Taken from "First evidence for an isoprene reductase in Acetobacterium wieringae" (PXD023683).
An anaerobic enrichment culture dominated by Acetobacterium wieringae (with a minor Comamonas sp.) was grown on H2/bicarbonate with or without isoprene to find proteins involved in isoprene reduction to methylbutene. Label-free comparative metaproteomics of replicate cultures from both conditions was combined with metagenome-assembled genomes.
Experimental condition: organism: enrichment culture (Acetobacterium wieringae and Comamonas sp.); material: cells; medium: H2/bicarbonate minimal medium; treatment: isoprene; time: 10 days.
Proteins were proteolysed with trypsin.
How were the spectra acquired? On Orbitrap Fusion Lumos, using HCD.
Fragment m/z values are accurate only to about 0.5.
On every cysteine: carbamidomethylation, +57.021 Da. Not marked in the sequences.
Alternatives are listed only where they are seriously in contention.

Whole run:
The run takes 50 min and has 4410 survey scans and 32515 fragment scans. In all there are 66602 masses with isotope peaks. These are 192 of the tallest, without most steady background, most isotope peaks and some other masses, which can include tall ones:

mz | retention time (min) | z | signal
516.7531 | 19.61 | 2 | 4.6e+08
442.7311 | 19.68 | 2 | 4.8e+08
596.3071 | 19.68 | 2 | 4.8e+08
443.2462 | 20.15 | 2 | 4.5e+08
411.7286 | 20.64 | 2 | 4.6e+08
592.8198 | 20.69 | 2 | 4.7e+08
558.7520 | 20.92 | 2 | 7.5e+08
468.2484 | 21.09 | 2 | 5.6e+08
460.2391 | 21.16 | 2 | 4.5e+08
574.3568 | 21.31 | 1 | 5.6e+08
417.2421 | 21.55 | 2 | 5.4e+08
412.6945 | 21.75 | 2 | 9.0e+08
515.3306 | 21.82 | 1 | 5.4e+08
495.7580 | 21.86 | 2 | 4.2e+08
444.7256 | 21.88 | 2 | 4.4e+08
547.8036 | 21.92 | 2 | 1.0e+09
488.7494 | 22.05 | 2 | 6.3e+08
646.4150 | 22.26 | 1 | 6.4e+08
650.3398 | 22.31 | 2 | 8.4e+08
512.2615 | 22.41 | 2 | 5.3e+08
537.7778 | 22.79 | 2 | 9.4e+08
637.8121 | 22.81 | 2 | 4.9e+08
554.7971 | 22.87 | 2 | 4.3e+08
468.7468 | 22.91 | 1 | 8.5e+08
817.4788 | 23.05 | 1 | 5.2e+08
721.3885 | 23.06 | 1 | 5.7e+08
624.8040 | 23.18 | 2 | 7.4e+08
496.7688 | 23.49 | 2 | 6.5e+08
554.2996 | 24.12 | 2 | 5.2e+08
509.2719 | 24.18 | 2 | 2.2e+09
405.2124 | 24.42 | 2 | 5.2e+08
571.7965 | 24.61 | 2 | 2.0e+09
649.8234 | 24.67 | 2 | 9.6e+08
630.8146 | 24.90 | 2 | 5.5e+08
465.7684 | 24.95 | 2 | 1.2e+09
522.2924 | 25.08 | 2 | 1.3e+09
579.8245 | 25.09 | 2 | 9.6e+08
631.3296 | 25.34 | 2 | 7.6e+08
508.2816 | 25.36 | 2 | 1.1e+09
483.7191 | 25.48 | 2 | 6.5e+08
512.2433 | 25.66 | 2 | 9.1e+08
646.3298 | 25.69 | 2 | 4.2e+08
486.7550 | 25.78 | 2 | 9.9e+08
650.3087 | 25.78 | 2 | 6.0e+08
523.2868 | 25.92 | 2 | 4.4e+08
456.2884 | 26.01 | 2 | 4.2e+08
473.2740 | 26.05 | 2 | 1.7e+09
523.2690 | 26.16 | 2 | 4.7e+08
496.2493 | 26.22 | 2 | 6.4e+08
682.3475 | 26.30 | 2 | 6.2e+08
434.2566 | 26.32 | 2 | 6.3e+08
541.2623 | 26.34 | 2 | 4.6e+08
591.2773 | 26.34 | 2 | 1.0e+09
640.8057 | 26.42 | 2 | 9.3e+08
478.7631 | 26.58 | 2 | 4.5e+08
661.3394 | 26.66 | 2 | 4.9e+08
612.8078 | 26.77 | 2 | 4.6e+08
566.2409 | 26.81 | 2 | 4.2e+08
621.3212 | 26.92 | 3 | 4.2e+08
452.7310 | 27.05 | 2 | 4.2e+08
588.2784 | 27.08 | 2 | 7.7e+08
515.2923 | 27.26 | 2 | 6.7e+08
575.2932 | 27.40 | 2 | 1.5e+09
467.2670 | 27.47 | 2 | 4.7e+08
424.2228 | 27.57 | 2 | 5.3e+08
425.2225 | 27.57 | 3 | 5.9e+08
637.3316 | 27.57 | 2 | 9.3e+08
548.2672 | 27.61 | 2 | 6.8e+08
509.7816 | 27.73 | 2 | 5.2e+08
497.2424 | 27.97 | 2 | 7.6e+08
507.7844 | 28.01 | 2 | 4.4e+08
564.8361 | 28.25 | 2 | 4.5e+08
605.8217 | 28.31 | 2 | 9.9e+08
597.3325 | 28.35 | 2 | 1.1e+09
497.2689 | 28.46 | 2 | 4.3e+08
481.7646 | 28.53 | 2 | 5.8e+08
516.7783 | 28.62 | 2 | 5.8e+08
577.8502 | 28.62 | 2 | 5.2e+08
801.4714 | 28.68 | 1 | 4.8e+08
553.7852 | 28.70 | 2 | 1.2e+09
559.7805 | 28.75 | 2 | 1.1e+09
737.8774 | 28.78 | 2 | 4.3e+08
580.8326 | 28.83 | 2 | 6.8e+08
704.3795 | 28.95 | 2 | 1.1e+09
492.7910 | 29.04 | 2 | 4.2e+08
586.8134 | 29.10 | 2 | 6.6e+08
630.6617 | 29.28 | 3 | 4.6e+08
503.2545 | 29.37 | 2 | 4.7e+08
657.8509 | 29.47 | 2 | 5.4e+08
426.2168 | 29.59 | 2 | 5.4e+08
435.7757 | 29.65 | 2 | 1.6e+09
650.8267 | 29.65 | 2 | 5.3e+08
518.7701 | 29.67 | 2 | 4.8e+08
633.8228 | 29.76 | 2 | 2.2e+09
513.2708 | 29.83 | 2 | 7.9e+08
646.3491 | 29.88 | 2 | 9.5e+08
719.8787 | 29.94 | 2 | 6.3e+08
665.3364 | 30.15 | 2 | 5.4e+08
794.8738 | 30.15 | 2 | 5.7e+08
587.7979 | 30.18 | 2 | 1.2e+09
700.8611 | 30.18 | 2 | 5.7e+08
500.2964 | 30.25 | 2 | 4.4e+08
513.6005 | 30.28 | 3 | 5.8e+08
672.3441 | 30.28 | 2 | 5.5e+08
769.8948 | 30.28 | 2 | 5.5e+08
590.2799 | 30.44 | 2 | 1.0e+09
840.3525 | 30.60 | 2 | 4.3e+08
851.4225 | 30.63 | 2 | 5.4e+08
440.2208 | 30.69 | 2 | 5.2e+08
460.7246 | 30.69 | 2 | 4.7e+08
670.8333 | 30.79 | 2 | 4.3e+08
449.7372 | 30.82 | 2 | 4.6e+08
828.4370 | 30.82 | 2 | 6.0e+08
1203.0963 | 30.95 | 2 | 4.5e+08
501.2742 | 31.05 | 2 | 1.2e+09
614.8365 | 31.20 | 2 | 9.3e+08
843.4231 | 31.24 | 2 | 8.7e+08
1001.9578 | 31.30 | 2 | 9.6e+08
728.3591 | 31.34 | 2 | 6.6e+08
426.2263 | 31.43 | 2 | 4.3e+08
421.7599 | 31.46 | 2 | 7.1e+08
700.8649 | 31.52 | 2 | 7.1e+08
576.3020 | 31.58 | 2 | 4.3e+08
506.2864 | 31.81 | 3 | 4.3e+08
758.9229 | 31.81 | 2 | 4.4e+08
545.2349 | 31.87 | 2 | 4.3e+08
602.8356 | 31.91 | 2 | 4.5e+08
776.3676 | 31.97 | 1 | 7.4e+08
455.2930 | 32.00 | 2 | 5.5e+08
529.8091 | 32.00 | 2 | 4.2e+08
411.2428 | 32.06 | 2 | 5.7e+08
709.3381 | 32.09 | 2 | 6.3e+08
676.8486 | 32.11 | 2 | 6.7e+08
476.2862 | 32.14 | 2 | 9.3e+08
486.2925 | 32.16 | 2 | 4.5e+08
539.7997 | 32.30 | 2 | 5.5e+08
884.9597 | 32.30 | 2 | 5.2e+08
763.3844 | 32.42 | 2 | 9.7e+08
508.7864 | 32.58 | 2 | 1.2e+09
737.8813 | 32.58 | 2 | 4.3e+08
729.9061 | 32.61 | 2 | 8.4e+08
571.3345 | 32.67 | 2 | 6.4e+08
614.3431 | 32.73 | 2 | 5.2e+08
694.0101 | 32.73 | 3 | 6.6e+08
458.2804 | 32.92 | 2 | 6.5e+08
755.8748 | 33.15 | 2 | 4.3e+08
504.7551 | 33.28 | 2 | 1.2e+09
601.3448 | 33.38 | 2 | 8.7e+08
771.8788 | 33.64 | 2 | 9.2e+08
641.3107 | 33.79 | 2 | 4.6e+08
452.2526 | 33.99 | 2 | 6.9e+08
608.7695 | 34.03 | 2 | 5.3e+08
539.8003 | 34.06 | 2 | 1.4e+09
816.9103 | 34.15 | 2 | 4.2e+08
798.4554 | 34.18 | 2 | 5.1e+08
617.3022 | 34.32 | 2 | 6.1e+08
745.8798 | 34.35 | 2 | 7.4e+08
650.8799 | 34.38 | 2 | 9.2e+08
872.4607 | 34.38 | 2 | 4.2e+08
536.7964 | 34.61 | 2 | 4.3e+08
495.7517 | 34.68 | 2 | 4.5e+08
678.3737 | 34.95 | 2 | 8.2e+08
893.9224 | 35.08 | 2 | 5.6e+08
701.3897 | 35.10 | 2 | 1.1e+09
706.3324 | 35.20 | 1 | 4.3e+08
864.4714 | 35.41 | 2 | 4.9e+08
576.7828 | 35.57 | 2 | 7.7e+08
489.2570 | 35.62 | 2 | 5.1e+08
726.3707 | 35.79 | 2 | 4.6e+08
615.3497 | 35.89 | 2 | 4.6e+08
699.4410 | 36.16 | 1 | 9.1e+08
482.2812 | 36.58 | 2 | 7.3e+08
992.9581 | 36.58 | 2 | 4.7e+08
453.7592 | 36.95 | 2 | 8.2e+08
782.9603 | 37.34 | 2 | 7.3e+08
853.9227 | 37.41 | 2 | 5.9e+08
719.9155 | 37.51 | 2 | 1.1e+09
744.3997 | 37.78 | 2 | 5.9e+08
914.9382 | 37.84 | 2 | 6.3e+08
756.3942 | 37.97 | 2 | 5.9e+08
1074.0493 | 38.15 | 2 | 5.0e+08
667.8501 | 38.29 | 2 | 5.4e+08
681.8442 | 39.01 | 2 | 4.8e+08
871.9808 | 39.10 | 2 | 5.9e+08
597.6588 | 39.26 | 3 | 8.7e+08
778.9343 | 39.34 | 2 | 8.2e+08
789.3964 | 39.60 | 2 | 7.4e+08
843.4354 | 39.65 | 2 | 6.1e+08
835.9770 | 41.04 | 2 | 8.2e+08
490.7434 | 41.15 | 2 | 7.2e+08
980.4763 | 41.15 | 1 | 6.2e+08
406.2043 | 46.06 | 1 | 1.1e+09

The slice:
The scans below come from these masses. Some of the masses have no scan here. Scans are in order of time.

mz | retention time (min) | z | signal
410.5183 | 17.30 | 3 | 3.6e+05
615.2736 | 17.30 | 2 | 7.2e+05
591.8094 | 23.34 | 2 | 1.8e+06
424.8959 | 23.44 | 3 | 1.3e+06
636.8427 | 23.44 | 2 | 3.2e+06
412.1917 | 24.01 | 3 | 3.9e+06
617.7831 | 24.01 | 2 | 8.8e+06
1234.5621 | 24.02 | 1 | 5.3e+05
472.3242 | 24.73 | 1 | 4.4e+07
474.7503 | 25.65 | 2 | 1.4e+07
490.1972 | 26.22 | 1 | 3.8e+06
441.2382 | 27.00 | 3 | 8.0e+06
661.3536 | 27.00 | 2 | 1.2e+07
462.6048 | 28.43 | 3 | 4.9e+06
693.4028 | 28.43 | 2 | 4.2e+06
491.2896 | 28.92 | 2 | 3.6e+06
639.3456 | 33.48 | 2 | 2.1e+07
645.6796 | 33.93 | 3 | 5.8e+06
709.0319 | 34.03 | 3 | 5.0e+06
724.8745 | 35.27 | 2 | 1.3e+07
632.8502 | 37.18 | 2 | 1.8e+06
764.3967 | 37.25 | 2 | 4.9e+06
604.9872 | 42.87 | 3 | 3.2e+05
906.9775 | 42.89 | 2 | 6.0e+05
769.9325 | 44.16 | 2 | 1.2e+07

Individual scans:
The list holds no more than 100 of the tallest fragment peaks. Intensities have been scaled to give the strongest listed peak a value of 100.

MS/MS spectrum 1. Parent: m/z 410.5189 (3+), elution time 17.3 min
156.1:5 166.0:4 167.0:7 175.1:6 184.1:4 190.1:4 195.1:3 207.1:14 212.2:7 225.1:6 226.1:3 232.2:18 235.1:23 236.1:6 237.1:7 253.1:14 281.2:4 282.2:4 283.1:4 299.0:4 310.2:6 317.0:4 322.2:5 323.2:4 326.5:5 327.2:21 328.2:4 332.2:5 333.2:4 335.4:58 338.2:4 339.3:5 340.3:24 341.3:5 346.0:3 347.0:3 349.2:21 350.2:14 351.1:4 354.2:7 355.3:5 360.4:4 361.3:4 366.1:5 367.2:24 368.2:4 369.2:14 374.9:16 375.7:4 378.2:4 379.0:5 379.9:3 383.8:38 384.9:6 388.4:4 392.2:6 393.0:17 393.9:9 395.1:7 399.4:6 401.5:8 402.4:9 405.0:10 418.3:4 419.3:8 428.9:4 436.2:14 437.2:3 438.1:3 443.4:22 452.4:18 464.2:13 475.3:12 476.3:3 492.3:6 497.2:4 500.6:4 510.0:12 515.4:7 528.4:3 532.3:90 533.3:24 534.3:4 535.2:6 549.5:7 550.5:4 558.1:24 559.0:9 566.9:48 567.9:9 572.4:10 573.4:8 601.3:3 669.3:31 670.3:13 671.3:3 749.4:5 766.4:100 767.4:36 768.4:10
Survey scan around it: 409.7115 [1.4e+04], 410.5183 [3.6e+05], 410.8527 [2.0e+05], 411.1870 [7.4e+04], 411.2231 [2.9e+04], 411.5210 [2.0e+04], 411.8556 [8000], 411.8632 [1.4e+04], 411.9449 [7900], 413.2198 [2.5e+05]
Peptide call: PNDHPHGGGEGR (firm, 99%)
Labelled peaks: 175.1 y1+; 184.1 a2+; 212.2 b2+; 232.2 y2+; 327.2 b3+; 335.4 y7++; 369.2 b7-H2O++; 374.9 y8-H2O++; 383.8 y8++; 418.3 y4+; 436.2 a4+; 443.4 y9-H2O++; 452.4 y9++; 464.2 b4+; 475.3 y5+; 476.3 y5+ iso1; 510.0 y10++; 532.3 y6+; 533.3 y6+ iso1; 566.9 y11++; 669.3 y7+; 670.3 y7+ iso1; 766.4 y8+; 767.4 y8+ iso1

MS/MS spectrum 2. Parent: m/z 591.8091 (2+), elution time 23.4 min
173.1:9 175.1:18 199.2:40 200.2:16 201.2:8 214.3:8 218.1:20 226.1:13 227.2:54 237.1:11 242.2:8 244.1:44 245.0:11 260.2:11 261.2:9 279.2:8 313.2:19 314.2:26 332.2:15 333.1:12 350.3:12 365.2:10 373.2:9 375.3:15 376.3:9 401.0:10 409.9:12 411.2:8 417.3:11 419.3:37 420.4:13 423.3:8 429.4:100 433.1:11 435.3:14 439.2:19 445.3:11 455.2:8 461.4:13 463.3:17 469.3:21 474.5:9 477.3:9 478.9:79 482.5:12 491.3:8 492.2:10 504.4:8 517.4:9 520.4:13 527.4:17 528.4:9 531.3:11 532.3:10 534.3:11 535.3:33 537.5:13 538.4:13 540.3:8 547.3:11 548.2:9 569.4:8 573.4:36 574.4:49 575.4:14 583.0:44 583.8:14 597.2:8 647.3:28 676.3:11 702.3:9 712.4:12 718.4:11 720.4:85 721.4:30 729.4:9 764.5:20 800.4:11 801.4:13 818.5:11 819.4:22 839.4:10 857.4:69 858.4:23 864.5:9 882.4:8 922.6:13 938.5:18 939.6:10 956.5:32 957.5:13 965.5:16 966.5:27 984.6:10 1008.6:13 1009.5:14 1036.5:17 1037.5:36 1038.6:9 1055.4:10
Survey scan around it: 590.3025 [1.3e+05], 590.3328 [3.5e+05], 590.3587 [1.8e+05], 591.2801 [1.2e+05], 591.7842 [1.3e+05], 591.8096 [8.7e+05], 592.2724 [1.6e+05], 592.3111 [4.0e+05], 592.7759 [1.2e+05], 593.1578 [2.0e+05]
Peptide call: LLVHGEDTGNK (firm, 99%)
Labelled peaks: 199.2 a2+; 227.2 b2+; 244.1 y2-NH3+; 261.2 y2+; 332.2 y6++; 419.3 y4+; 420.4 y4+ iso1; 429.4 y8++; 435.3 a4+; 445.3 b4-H2O+; 463.3 b4+; 478.9 y9++; 520.4 b5+; 534.3 y5+; 535.3 y10++; 583.0 parent-H2O++; 702.3 y7-H2O+; 720.4 y7+; 721.4 y7+ iso1; 764.5 b7+; 839.4 y8-H2O+; 857.4 y8+; 858.4 y8+ iso1; 922.6 b9+; 938.5 y9-H2O+; 939.6 y9-H2O+ iso1; 956.5 y9+; 957.5 y9+ iso1; 1036.5 b10+

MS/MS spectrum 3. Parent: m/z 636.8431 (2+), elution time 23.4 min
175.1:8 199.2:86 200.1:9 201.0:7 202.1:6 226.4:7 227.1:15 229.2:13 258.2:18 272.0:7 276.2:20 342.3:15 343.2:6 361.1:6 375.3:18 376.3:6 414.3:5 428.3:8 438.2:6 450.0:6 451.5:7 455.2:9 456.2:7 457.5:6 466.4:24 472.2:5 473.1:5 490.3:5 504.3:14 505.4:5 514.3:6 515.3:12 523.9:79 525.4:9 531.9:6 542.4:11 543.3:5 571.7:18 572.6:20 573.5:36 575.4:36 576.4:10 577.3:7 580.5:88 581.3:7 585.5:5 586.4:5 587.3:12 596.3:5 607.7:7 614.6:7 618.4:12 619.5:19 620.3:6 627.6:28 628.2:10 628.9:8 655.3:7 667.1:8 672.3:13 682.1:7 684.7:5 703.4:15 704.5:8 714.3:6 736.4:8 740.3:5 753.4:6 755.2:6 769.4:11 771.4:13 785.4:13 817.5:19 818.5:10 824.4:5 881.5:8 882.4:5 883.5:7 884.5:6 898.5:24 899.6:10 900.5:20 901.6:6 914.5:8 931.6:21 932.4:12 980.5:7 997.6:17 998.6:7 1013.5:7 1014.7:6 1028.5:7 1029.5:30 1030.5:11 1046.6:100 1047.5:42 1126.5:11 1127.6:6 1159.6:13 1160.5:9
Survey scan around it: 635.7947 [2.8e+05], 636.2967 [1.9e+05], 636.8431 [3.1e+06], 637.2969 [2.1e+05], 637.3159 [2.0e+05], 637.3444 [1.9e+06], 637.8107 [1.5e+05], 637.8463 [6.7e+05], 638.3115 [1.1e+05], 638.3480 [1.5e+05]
Peptide call: LLDNNKAEVEK (firm, 99%)
Labelled peaks: 199.2 a2+; 227.1 b2+; 258.2 y2-H2O+; 276.2 y2+; 342.3 b3+; 375.3 y3+; 376.3 y3+ iso1; 428.3 a4+; 438.2 b4-H2O+; 466.4 y8++; 504.3 y4+; 505.4 y4+ iso1; 523.9 y9++; 542.4 a5+; 575.4 y5+; 576.4 y5+ iso1; 580.5 y10++; 703.4 y6+; 704.5 y6+ iso1; 769.4 b7+; 817.5 y7+; 818.5 y7+ iso1; 881.5 b8-NH3+; 882.4 b8-NH3+ iso1; 898.5 b8+; 899.6 b8+ iso1; 914.5 y8-NH3+; 931.6 y8+; 932.4 y8+ iso1; 980.5 b9-NH3+; 997.6 b9+; 998.6 b9+ iso1; 1028.5 y9-H2O+; 1046.6 y9+; 1047.5 y9+ iso1; 1126.5 b10+; 1127.6 b10+ iso1; 1159.6 y10+; 1160.5 y10+ iso1

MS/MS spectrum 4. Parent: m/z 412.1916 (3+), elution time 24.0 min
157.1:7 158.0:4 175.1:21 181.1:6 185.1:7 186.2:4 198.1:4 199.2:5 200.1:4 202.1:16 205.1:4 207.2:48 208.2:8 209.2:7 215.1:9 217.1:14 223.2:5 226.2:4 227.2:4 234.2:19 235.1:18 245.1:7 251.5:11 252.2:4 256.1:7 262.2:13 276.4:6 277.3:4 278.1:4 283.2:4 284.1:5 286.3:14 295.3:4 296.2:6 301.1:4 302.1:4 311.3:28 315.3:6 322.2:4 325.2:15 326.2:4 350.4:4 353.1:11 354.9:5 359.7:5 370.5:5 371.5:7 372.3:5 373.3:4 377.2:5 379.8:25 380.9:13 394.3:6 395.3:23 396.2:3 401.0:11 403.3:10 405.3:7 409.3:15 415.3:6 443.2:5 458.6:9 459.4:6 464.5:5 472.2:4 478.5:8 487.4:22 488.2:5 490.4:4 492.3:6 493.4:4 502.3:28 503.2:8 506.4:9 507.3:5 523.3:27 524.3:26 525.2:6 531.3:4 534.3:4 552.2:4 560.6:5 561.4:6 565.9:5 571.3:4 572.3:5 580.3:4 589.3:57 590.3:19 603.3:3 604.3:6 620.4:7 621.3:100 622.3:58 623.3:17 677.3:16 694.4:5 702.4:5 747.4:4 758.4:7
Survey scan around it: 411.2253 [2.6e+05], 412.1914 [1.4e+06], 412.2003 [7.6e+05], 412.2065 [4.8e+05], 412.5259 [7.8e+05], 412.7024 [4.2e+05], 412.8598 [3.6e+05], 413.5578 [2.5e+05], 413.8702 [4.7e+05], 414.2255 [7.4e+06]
Peptide call: NFGSAHPEGYR (firm, 99%)
Labelled peaks: 175.1 y1+; 234.2 a2+; 262.2 b2+; 311.3 y5++; 379.8 y6++; 395.3 y3+; 396.2 y3+ iso1; 458.6 y8++; 487.4 y9++; 524.3 y4+; 525.2 y4+ iso1; 621.3 y5+; 758.4 y6+

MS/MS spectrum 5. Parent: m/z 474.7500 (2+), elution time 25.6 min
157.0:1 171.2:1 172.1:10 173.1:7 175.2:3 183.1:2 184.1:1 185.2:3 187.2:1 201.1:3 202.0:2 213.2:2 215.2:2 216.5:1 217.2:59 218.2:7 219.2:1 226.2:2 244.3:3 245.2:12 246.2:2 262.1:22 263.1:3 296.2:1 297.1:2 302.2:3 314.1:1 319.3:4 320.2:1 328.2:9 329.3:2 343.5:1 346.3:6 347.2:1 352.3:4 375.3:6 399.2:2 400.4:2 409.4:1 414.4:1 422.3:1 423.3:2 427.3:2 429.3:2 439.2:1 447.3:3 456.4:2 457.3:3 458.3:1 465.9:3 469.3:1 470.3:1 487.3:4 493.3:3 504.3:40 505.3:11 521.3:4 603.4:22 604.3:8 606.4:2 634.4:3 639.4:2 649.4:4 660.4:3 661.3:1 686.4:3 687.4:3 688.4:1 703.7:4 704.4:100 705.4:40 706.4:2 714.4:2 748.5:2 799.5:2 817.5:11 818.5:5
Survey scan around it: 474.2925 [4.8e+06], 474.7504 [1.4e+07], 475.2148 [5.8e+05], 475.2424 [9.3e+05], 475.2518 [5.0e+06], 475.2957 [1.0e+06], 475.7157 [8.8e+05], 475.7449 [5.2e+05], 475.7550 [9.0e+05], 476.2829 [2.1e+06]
Peptide call: MITVGQGSR (firm, 99%)
Labelled peaks: 175.2 y1+; 217.2 a2+; 245.2 b2+; 262.1 y2+; 319.3 y3+; 328.2 b3-H2O+; 346.3 b3+; 447.3 y4+; 465.9 parent-H2O++; 487.3 y5-NH3+; 504.3 y5+; 505.3 y5+ iso1; 603.4 y6+; 604.3 y6+ iso1; 686.4 y7-H2O+; 704.4 y7+; 705.4 y7+ iso1; 817.5 y8+; 818.5 y8+ iso1

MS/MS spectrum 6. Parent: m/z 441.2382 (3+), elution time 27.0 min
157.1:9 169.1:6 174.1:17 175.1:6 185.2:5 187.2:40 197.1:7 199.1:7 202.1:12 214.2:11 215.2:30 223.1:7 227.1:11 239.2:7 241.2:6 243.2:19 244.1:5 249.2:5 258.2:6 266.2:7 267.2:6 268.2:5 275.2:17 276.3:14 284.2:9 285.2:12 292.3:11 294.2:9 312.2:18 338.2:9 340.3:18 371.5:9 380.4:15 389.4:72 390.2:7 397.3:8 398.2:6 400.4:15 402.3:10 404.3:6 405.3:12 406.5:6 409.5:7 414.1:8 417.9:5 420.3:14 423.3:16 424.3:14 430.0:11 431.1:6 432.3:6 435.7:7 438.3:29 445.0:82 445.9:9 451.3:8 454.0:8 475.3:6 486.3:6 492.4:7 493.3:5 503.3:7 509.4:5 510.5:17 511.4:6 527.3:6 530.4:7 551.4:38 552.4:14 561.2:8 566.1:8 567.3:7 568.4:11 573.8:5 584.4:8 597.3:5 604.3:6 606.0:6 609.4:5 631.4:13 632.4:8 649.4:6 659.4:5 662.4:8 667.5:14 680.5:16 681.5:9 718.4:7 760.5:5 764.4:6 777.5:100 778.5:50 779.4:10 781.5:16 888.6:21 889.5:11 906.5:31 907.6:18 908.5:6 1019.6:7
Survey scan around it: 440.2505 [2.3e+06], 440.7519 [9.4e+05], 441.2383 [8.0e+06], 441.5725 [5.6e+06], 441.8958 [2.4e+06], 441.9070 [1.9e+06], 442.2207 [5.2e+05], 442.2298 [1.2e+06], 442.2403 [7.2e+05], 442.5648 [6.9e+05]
Peptide call: NSTIEPELYKK (firm, 99%)
Labelled peaks: 174.1 a2+; 202.1 b2+; 275.2 y2+; 285.2 b3-H2O+; 389.4 y6++; 438.3 y3+; 445.0 y7-H2O++; 454.0 y7++; 510.5 y8++; 527.3 b5-H2O+; 551.4 y4+; 552.4 y4+ iso1; 662.4 y5-H2O+; 680.5 y5+; 681.5 y5+ iso1; 777.5 y6+; 778.5 y6+ iso1; 888.6 y7-H2O+; 889.5 y7-H2O+ iso1; 906.5 y7+; 907.6 y7+ iso1; 1019.6 y8+

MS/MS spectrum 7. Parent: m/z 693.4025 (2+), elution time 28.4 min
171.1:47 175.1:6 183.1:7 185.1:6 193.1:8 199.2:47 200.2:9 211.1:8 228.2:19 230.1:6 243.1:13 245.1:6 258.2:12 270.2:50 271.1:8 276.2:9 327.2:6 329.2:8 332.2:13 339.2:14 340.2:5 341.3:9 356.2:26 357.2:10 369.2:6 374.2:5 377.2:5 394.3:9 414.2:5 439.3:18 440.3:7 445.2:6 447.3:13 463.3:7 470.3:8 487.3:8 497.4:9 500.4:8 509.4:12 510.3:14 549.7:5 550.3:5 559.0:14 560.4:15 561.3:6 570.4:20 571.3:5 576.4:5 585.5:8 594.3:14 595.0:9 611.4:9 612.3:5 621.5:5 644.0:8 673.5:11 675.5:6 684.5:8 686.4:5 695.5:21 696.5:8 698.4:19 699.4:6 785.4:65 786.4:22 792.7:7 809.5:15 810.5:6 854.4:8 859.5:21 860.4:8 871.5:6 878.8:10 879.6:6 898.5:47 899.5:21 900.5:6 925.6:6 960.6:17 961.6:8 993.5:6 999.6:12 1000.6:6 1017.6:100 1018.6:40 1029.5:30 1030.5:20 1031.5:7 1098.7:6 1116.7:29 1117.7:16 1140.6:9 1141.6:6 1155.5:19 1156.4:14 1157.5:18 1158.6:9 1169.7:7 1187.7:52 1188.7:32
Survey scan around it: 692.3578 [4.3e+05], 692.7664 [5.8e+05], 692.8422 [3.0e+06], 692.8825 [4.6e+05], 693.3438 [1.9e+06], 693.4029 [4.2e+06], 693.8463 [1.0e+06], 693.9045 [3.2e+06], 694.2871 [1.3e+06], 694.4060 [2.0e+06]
Peptide call: VVAVGTGEIIDGKK (firm, 99%)
Labelled peaks: 171.1 a2+; 199.2 b2+; 270.2 b3+; 332.2 y3+; 341.3 a4+; 369.2 b4+; 447.3 y4+; 509.4 b6-H2O+; 559.0 y11++; 560.4 y5+; 561.3 y5+ iso1; 594.3 y12++; 644.0 y13++; 673.5 y6+; 684.5 parent-H2O++; 695.5 b8-H2O+; 696.5 b8-H2O+ iso1; 859.5 y8+; 860.4 y8+ iso1; 960.6 y9+; 961.6 y9+ iso1; 999.6 y10-H2O+; 1017.6 y10+; 1018.6 y10+ iso1; 1098.7 y11-H2O+; 1116.7 y11+; 1117.7 y11+ iso1; 1169.7 y12-H2O+; 1187.7 y12+; 1188.7 y12+ iso1

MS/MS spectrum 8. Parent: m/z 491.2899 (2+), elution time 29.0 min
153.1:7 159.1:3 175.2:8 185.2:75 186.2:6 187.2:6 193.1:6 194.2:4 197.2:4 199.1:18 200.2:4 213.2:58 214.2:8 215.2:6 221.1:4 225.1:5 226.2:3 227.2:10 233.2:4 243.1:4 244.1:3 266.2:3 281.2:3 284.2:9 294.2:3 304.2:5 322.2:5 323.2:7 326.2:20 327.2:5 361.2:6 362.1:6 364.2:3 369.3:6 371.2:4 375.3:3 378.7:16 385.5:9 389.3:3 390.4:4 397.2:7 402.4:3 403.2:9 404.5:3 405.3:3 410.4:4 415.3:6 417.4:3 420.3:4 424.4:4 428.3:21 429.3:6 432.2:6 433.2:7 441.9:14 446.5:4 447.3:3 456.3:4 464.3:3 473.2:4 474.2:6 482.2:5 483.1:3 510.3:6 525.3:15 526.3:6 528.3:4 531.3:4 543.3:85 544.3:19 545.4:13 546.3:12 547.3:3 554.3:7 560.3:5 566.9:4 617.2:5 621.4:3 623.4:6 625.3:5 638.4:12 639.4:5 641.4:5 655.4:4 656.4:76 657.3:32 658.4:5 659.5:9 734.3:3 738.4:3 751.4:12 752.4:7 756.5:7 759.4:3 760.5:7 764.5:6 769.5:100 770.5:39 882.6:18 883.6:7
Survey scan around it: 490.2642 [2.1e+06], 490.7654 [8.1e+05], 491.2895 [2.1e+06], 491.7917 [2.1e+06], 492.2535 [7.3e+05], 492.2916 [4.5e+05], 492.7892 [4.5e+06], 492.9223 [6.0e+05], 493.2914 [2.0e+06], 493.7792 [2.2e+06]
Peptide call: VLLLN(+0.98)GSHK (firm, 99%)
Labelled peaks: 185.2 a2+; 213.2 b2+; 266.2 y2-H2O+; 284.2 y2+; 326.2 b3+; 371.2 y3+; 385.5 y7++; 428.3 y4+; 429.3 y4+ iso1; 441.9 y8++; 525.3 y5-H2O+; 543.3 y5+; 544.3 y5+ iso1; 554.3 b5+; 638.4 y6-H2O+; 656.4 y6+; 657.3 y6+ iso1; 751.4 y7-H2O+; 769.5 y7+; 770.5 y7+ iso1; 882.6 y8+; 883.6 y8+ iso1

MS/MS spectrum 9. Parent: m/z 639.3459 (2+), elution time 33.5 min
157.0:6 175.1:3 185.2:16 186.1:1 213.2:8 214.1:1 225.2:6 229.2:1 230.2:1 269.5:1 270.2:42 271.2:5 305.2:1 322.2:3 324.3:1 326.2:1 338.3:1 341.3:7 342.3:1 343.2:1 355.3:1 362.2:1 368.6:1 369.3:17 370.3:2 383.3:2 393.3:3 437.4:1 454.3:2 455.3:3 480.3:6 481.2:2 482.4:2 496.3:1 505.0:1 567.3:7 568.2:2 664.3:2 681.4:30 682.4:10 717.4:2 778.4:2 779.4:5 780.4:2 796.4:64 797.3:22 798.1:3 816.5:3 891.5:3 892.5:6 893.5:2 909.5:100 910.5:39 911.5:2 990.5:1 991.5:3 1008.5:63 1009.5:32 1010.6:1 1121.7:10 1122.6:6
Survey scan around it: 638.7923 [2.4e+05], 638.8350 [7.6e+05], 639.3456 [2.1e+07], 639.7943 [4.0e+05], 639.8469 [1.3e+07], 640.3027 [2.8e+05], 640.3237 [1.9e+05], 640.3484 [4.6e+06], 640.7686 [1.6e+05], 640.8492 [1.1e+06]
Peptide call: GVIVIDNSSAFR (firm, 99%)
Labelled peaks: 175.1 y1+; 270.2 b3+; 322.2 y2+; 369.3 b4+; 370.3 b4+ iso1; 393.3 y3+; 455.3 y8++; 480.3 y4+; 481.2 y4+ iso1; 482.4 b5+; 567.3 y5+; 568.2 y5+ iso1; 664.3 y6-NH3+; 681.4 y6+; 682.4 y6+ iso1; 779.4 y7-NH3+; 796.4 y7+; 797.3 y7+ iso1; 891.5 y8-H2O+; 892.5 y8-NH3+; 893.5 y8-NH3+ iso1; 909.5 y8+; 910.5 y8+ iso1; 991.5 y9-NH3+; 1008.5 y9+; 1009.5 y9+ iso1; 1121.7 y10+; 1122.6 y10+ iso1

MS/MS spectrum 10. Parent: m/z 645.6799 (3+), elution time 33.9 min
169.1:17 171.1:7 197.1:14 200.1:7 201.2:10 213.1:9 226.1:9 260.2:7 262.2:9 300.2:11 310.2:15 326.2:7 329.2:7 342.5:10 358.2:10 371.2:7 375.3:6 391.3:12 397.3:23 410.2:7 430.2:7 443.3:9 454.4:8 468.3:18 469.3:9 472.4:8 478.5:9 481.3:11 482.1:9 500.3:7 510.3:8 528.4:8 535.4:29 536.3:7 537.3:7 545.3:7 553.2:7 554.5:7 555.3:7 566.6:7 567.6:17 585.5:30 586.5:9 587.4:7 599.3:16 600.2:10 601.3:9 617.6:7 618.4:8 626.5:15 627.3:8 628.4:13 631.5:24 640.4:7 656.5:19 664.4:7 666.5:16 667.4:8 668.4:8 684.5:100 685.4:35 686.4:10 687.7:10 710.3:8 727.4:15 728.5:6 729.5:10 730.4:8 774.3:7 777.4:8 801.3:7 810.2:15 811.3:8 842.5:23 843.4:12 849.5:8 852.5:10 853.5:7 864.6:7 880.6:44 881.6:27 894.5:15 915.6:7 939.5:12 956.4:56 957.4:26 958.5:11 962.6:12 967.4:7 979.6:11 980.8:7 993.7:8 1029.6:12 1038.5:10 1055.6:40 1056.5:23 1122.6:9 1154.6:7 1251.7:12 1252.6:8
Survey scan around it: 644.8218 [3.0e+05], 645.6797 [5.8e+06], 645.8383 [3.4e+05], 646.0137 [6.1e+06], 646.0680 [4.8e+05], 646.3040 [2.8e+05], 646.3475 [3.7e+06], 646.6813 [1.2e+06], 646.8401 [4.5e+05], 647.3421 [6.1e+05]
Peptide call: KLETIVPVVNDQMASYK (firm, 99%)
Labelled peaks: 300.2 y5++; 310.2 y2+; 371.2 b3+; 391.3 b7++; 397.3 y3+; 468.3 y4+; 472.4 b4+; 481.3 b9-H2O++; 528.4 y9++; 585.5 b5+; 586.5 b5+ iso1; 599.3 y5+; 626.5 y11++; 656.5 a6+; 684.5 b6+; 685.4 b6+ iso1; 710.3 y6-NH3+; 727.4 y6+; 728.5 y6+ iso1; 842.5 y7+; 843.4 y7+ iso1; 880.6 b8+; 881.6 b8+ iso1; 939.5 y8-NH3+; 956.4 y8+; 957.4 y8+ iso1; 979.6 b9+; 980.8 b9+ iso1; 1038.5 y9-NH3+; 1055.6 y9+; 1056.5 y9+ iso1; 1154.6 y10+; 1251.7 y11+; 1252.6 y11+ iso1

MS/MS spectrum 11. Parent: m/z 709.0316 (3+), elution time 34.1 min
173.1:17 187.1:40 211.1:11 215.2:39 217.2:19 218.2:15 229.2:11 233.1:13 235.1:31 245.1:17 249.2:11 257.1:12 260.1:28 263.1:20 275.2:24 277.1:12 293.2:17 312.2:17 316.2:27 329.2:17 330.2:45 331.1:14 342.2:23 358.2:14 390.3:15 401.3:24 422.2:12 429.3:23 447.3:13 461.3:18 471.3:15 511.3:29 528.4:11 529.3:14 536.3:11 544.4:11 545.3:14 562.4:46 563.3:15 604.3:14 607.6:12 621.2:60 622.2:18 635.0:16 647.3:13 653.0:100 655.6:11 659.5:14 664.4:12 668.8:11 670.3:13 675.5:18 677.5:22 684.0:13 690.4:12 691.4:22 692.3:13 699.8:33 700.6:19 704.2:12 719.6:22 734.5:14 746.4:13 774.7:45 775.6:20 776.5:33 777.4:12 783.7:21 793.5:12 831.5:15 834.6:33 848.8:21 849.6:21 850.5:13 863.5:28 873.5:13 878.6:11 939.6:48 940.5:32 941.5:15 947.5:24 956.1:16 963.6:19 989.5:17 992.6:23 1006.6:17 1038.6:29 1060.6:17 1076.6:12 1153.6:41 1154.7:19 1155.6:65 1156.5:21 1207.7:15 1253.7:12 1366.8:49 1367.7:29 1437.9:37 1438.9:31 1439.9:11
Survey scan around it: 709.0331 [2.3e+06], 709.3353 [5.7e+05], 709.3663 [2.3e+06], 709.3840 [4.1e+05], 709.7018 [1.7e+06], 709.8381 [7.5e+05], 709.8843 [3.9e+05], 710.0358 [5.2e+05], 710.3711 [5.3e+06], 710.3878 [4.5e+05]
Peptide call: ITDVMQAGGVDVYTITADKK (firm, 99%)
Labelled peaks: 187.1 a2+; 215.2 b2+; 275.2 y2+; 312.2 b3-H2O+; 330.2 b3+; 390.3 y3+; 401.3 a4+; 429.3 b4+; 461.3 y4+; 544.4 b11++ or y5-H2O+; 545.3 y5-NH3+; 562.4 y5+; 563.3 y5+ iso1; 655.6 y12++; 675.5 y6+; 684.0 y13++; 719.6 y14++; 776.5 y7+; 777.4 y7+ iso1; 783.7 y15++; 873.5 b9+; 939.6 y8+; 940.5 y8+ iso1; 956.1 y18++; 1006.6 y19++; 1038.6 y9+; 1153.6 y10+; 1154.7 y10+ iso1; 1366.8 y13+; 1367.7 y13+ iso1; 1437.9 y14+; 1438.9 y14+ iso1

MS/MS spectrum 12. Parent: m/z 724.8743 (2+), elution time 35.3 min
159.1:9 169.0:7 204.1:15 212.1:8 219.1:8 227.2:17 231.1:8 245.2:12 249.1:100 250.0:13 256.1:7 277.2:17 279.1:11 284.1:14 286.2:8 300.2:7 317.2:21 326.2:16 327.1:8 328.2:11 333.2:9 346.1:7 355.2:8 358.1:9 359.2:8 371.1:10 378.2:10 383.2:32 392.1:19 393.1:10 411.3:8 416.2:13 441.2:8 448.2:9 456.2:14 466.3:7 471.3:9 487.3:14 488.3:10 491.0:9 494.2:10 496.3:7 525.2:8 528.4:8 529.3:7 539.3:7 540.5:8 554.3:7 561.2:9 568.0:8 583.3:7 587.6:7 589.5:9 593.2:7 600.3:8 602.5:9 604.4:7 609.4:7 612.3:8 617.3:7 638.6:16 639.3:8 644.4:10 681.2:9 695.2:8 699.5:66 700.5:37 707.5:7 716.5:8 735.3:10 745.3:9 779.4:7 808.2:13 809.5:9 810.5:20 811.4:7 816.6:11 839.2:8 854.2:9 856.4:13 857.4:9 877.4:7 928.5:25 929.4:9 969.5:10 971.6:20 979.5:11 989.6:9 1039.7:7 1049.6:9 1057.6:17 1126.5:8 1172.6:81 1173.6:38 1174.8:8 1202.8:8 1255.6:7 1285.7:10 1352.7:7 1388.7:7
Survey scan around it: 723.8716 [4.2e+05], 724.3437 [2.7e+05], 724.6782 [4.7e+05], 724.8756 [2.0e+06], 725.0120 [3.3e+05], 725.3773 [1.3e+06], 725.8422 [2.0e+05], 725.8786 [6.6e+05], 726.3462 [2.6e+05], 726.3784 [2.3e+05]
Peptide call: YIDETQPWVLGK (firm, 99%)
Labelled peaks: 159.1 imm. W; 204.1 y2+; 249.1 a2+; 277.2 b2+; 300.2 y3-NH3+; 317.2 y3+; 392.1 b3+; 416.2 y4+; 602.5 y5+; 604.4 b5-H2O+; 699.5 y6+; 700.5 y6+ iso1; 928.5 y8+; 929.4 y8+ iso1; 1057.6 y9+; 1172.6 y10+; 1173.6 y10+ iso1; 1285.7 y11+

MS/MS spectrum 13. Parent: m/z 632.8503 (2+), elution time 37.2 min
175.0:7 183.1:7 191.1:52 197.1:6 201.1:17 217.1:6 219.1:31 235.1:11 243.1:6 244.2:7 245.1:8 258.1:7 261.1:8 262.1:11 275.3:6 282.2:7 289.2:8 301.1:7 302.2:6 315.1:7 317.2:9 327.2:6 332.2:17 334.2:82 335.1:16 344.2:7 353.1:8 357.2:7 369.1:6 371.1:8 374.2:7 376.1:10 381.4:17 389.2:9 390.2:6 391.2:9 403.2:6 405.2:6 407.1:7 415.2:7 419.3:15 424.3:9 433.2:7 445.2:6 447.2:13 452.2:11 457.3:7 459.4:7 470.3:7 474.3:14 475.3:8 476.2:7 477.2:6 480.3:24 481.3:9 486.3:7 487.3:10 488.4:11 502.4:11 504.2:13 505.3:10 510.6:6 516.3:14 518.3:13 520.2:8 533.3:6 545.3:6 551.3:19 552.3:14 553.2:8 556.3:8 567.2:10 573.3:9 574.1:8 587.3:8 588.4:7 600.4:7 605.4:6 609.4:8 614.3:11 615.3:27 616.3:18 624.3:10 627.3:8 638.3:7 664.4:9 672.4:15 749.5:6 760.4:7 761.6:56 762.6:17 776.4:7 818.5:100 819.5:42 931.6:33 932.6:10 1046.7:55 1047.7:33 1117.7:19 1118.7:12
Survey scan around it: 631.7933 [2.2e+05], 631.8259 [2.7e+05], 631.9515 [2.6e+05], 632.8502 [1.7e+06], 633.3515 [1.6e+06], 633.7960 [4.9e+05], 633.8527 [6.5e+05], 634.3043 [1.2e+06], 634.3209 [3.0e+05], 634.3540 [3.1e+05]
Peptide call: FADLGPIAYAVK (firm, 99%)
Labelled peaks: 191.1 a2+; 201.1 b2-H2O+; 219.1 b2+; 317.2 y3+; 334.2 b3+; 381.4 y7++; 419.3 a4+; 447.2 b4+; 480.3 y4+; 481.3 y4+ iso1; 486.3 b5-H2O+; 504.2 b5+; 533.3 y5-H2O+; 551.3 y5+; 573.3 a6+; 664.4 y6+; 761.6 y7+; 762.6 y7+ iso1; 818.5 y8+; 819.5 y8+ iso1; 931.6 y9+; 932.6 y9+ iso1; 1046.7 y10+; 1047.7 y10+ iso1; 1117.7 y11+

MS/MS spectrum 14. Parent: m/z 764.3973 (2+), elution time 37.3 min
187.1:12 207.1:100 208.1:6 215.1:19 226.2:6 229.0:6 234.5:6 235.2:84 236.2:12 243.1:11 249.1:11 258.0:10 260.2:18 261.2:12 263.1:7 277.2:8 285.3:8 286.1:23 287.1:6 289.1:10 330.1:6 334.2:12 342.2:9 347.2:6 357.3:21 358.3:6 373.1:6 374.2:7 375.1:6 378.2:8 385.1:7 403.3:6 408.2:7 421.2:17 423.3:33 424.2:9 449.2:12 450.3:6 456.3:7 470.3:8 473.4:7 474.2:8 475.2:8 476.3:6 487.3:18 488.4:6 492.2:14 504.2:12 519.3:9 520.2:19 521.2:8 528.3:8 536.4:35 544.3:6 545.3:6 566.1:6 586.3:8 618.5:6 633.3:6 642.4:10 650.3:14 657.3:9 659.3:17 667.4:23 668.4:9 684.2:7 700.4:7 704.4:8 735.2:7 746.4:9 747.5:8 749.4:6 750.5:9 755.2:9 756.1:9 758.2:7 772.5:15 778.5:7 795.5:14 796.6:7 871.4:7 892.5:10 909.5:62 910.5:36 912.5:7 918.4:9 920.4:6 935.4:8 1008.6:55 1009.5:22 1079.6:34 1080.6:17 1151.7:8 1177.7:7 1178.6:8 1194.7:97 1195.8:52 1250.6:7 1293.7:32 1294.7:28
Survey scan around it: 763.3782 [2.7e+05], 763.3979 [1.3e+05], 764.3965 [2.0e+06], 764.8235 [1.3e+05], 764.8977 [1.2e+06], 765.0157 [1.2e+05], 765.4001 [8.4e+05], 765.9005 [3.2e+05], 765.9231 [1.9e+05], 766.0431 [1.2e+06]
Peptide call: AYVDAVNQMLYIK (firm, 99%)
Labelled peaks: 207.1 a2+; 235.2 b2+; 243.1 y2-NH3+; 260.2 y2+; 334.2 b3+; 421.2 a4+; 423.3 y3+; 424.2 y3+ iso1; 449.2 b4+; 492.2 a5+; 519.3 y4-NH3+; 520.2 b5+; 521.2 b5+ iso1; 536.4 y4+; 650.3 y5-NH3+; 667.4 y5+; 668.4 y5+ iso1; 778.5 y6-NH3+; 795.5 y6+; 796.6 y6+ iso1; 892.5 y7-NH3+; 909.5 y7+; 910.5 y7+ iso1; 1008.6 y8+; 1009.5 y8+ iso1; 1079.6 y9+; 1080.6 y9+ iso1; 1194.7 y10+; 1195.8 y10+ iso1; 1250.6 b11-H2O+; 1293.7 y11+; 1294.7 y11+ iso1

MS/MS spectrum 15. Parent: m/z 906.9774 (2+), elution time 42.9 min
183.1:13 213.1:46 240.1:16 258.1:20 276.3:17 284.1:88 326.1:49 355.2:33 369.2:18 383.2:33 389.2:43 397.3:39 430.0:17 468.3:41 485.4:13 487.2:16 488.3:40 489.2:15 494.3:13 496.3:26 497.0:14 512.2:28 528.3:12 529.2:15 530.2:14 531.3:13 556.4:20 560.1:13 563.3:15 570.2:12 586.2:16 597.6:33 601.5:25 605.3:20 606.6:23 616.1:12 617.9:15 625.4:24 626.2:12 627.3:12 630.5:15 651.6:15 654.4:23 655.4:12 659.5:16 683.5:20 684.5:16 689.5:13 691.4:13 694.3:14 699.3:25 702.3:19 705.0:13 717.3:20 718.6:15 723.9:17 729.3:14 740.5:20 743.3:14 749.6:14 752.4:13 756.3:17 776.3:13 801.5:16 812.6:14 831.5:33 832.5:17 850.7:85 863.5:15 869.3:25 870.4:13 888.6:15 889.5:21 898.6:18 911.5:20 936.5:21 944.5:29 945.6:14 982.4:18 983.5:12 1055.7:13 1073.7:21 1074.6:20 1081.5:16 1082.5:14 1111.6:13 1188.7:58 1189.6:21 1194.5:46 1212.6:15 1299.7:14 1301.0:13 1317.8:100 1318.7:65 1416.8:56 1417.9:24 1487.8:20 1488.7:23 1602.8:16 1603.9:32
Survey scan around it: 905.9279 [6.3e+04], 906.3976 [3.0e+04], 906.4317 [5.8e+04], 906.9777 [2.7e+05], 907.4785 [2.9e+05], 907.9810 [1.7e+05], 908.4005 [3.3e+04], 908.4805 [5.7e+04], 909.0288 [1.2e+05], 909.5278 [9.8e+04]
Peptide call: LPDAVEDEIETIVLEK (firm, 99%)
Labelled peaks: 276.3 y2+; 326.1 b3+; 369.2 a4+; 389.2 y3+; 397.3 b4+; 468.3 a5+; 488.3 y4+; 489.2 y4+ iso1; 496.3 b5+; 601.5 y5+; 625.4 b6+; 626.2 b6+ iso1; 659.5 y11++; 702.3 y6+; 831.5 y7+; 832.5 y7+ iso1; 850.7 y15++; 944.5 y8+; 945.6 y8+ iso1; 982.4 b9+; 983.5 b9+ iso1; 1073.7 y9+; 1111.6 b10+; 1188.7 y10+; 1189.6 y10+ iso1; 1194.5 b11-H2O+; 1212.6 b11+; 1299.7 y11-H2O+; 1317.8 y11+; 1318.7 y11+ iso1; 1416.8 y12+; 1417.9 y12+ iso1; 1487.8 y13+; 1488.7 y13+ iso1; 1602.8 y14+

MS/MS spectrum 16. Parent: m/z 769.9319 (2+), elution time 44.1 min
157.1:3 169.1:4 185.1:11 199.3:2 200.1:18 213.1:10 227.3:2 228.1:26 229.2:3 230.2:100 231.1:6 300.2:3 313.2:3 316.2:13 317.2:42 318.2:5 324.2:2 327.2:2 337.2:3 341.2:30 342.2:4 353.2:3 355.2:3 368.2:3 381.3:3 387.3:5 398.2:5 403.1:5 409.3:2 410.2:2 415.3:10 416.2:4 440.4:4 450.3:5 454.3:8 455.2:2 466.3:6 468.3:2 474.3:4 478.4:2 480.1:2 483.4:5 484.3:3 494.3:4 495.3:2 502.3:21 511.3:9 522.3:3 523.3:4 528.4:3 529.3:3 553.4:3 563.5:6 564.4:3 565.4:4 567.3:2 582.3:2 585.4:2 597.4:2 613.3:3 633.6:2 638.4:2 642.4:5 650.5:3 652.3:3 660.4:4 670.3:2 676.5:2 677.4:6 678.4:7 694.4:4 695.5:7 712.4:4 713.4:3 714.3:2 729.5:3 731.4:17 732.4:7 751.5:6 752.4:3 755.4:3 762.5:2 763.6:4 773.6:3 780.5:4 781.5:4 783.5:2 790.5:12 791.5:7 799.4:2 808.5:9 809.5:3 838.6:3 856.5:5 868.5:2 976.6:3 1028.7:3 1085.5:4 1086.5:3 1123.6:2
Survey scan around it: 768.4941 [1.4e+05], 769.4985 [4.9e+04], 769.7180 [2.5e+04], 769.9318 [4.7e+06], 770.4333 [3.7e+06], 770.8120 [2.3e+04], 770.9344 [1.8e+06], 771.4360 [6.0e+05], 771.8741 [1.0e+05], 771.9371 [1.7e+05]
Peptide call: NILLGPSLPAFVSPN (firm, 99%)
Labelled peaks: 200.1 a2+; 213.1 y2-NH3+; 228.1 b2+; 230.2 y2+; 300.2 y3-NH3+; 313.2 a3+; 317.2 y3+; 324.2 b3-NH3+; 341.2 b3+; 398.2 y4-H2O+; 454.3 b4+; 455.2 b4+ iso1; 483.4 a5+; 494.3 b5-NH3+; 511.3 b5+; 677.4 b7-H2O+; 678.4 b7-NH3+; 695.5 b7+; 731.4 y7+; 732.4 y7+ iso1; 790.5 b8-H2O+; 808.5 b8+; 809.5 b8+ iso1; 976.6 b10+; 1085.5 y11+; 1086.5 y11+ iso1; 1123.6 b11+

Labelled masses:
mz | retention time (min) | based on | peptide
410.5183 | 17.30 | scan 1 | PNDHPHGGGEGR
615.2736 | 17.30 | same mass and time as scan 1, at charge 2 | PNDHPHGGGEGR
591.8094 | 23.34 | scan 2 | LLVHGEDTGNK
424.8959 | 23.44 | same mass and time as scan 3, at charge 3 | LLDNNKAEVEK
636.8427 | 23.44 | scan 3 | LLDNNKAEVEK
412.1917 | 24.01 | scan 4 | NFGSAHPEGYR
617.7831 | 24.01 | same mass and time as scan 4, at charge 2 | NFGSAHPEGYR
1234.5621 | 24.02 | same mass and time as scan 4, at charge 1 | NFGSAHPEGYR
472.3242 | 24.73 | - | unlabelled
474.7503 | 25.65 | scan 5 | MITVGQGSR
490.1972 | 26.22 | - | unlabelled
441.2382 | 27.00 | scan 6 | NSTIEPELYKK
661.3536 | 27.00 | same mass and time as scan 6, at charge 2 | NSTIEPELYKK
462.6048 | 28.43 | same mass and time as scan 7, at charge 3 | VVAVGTGEIIDGKK
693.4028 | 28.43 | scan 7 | VVAVGTGEIIDGKK
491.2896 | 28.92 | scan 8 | VLLLN(+0.98)GSHK
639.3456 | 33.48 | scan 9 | GVIVIDNSSAFR
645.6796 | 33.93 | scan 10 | KLETIVPVVNDQMASYK
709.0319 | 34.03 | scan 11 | ITDVMQAGGVDVYTITADKK
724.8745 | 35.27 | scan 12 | YIDETQPWVLGK
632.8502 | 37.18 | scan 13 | FADLGPIAYAVK
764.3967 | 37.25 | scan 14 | AYVDAVNQMLYIK
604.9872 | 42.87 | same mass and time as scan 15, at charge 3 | LPDAVEDEIETIVLEK
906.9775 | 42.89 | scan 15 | LPDAVEDEIETIVLEK
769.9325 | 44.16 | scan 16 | NILLGPSLPAFVSPN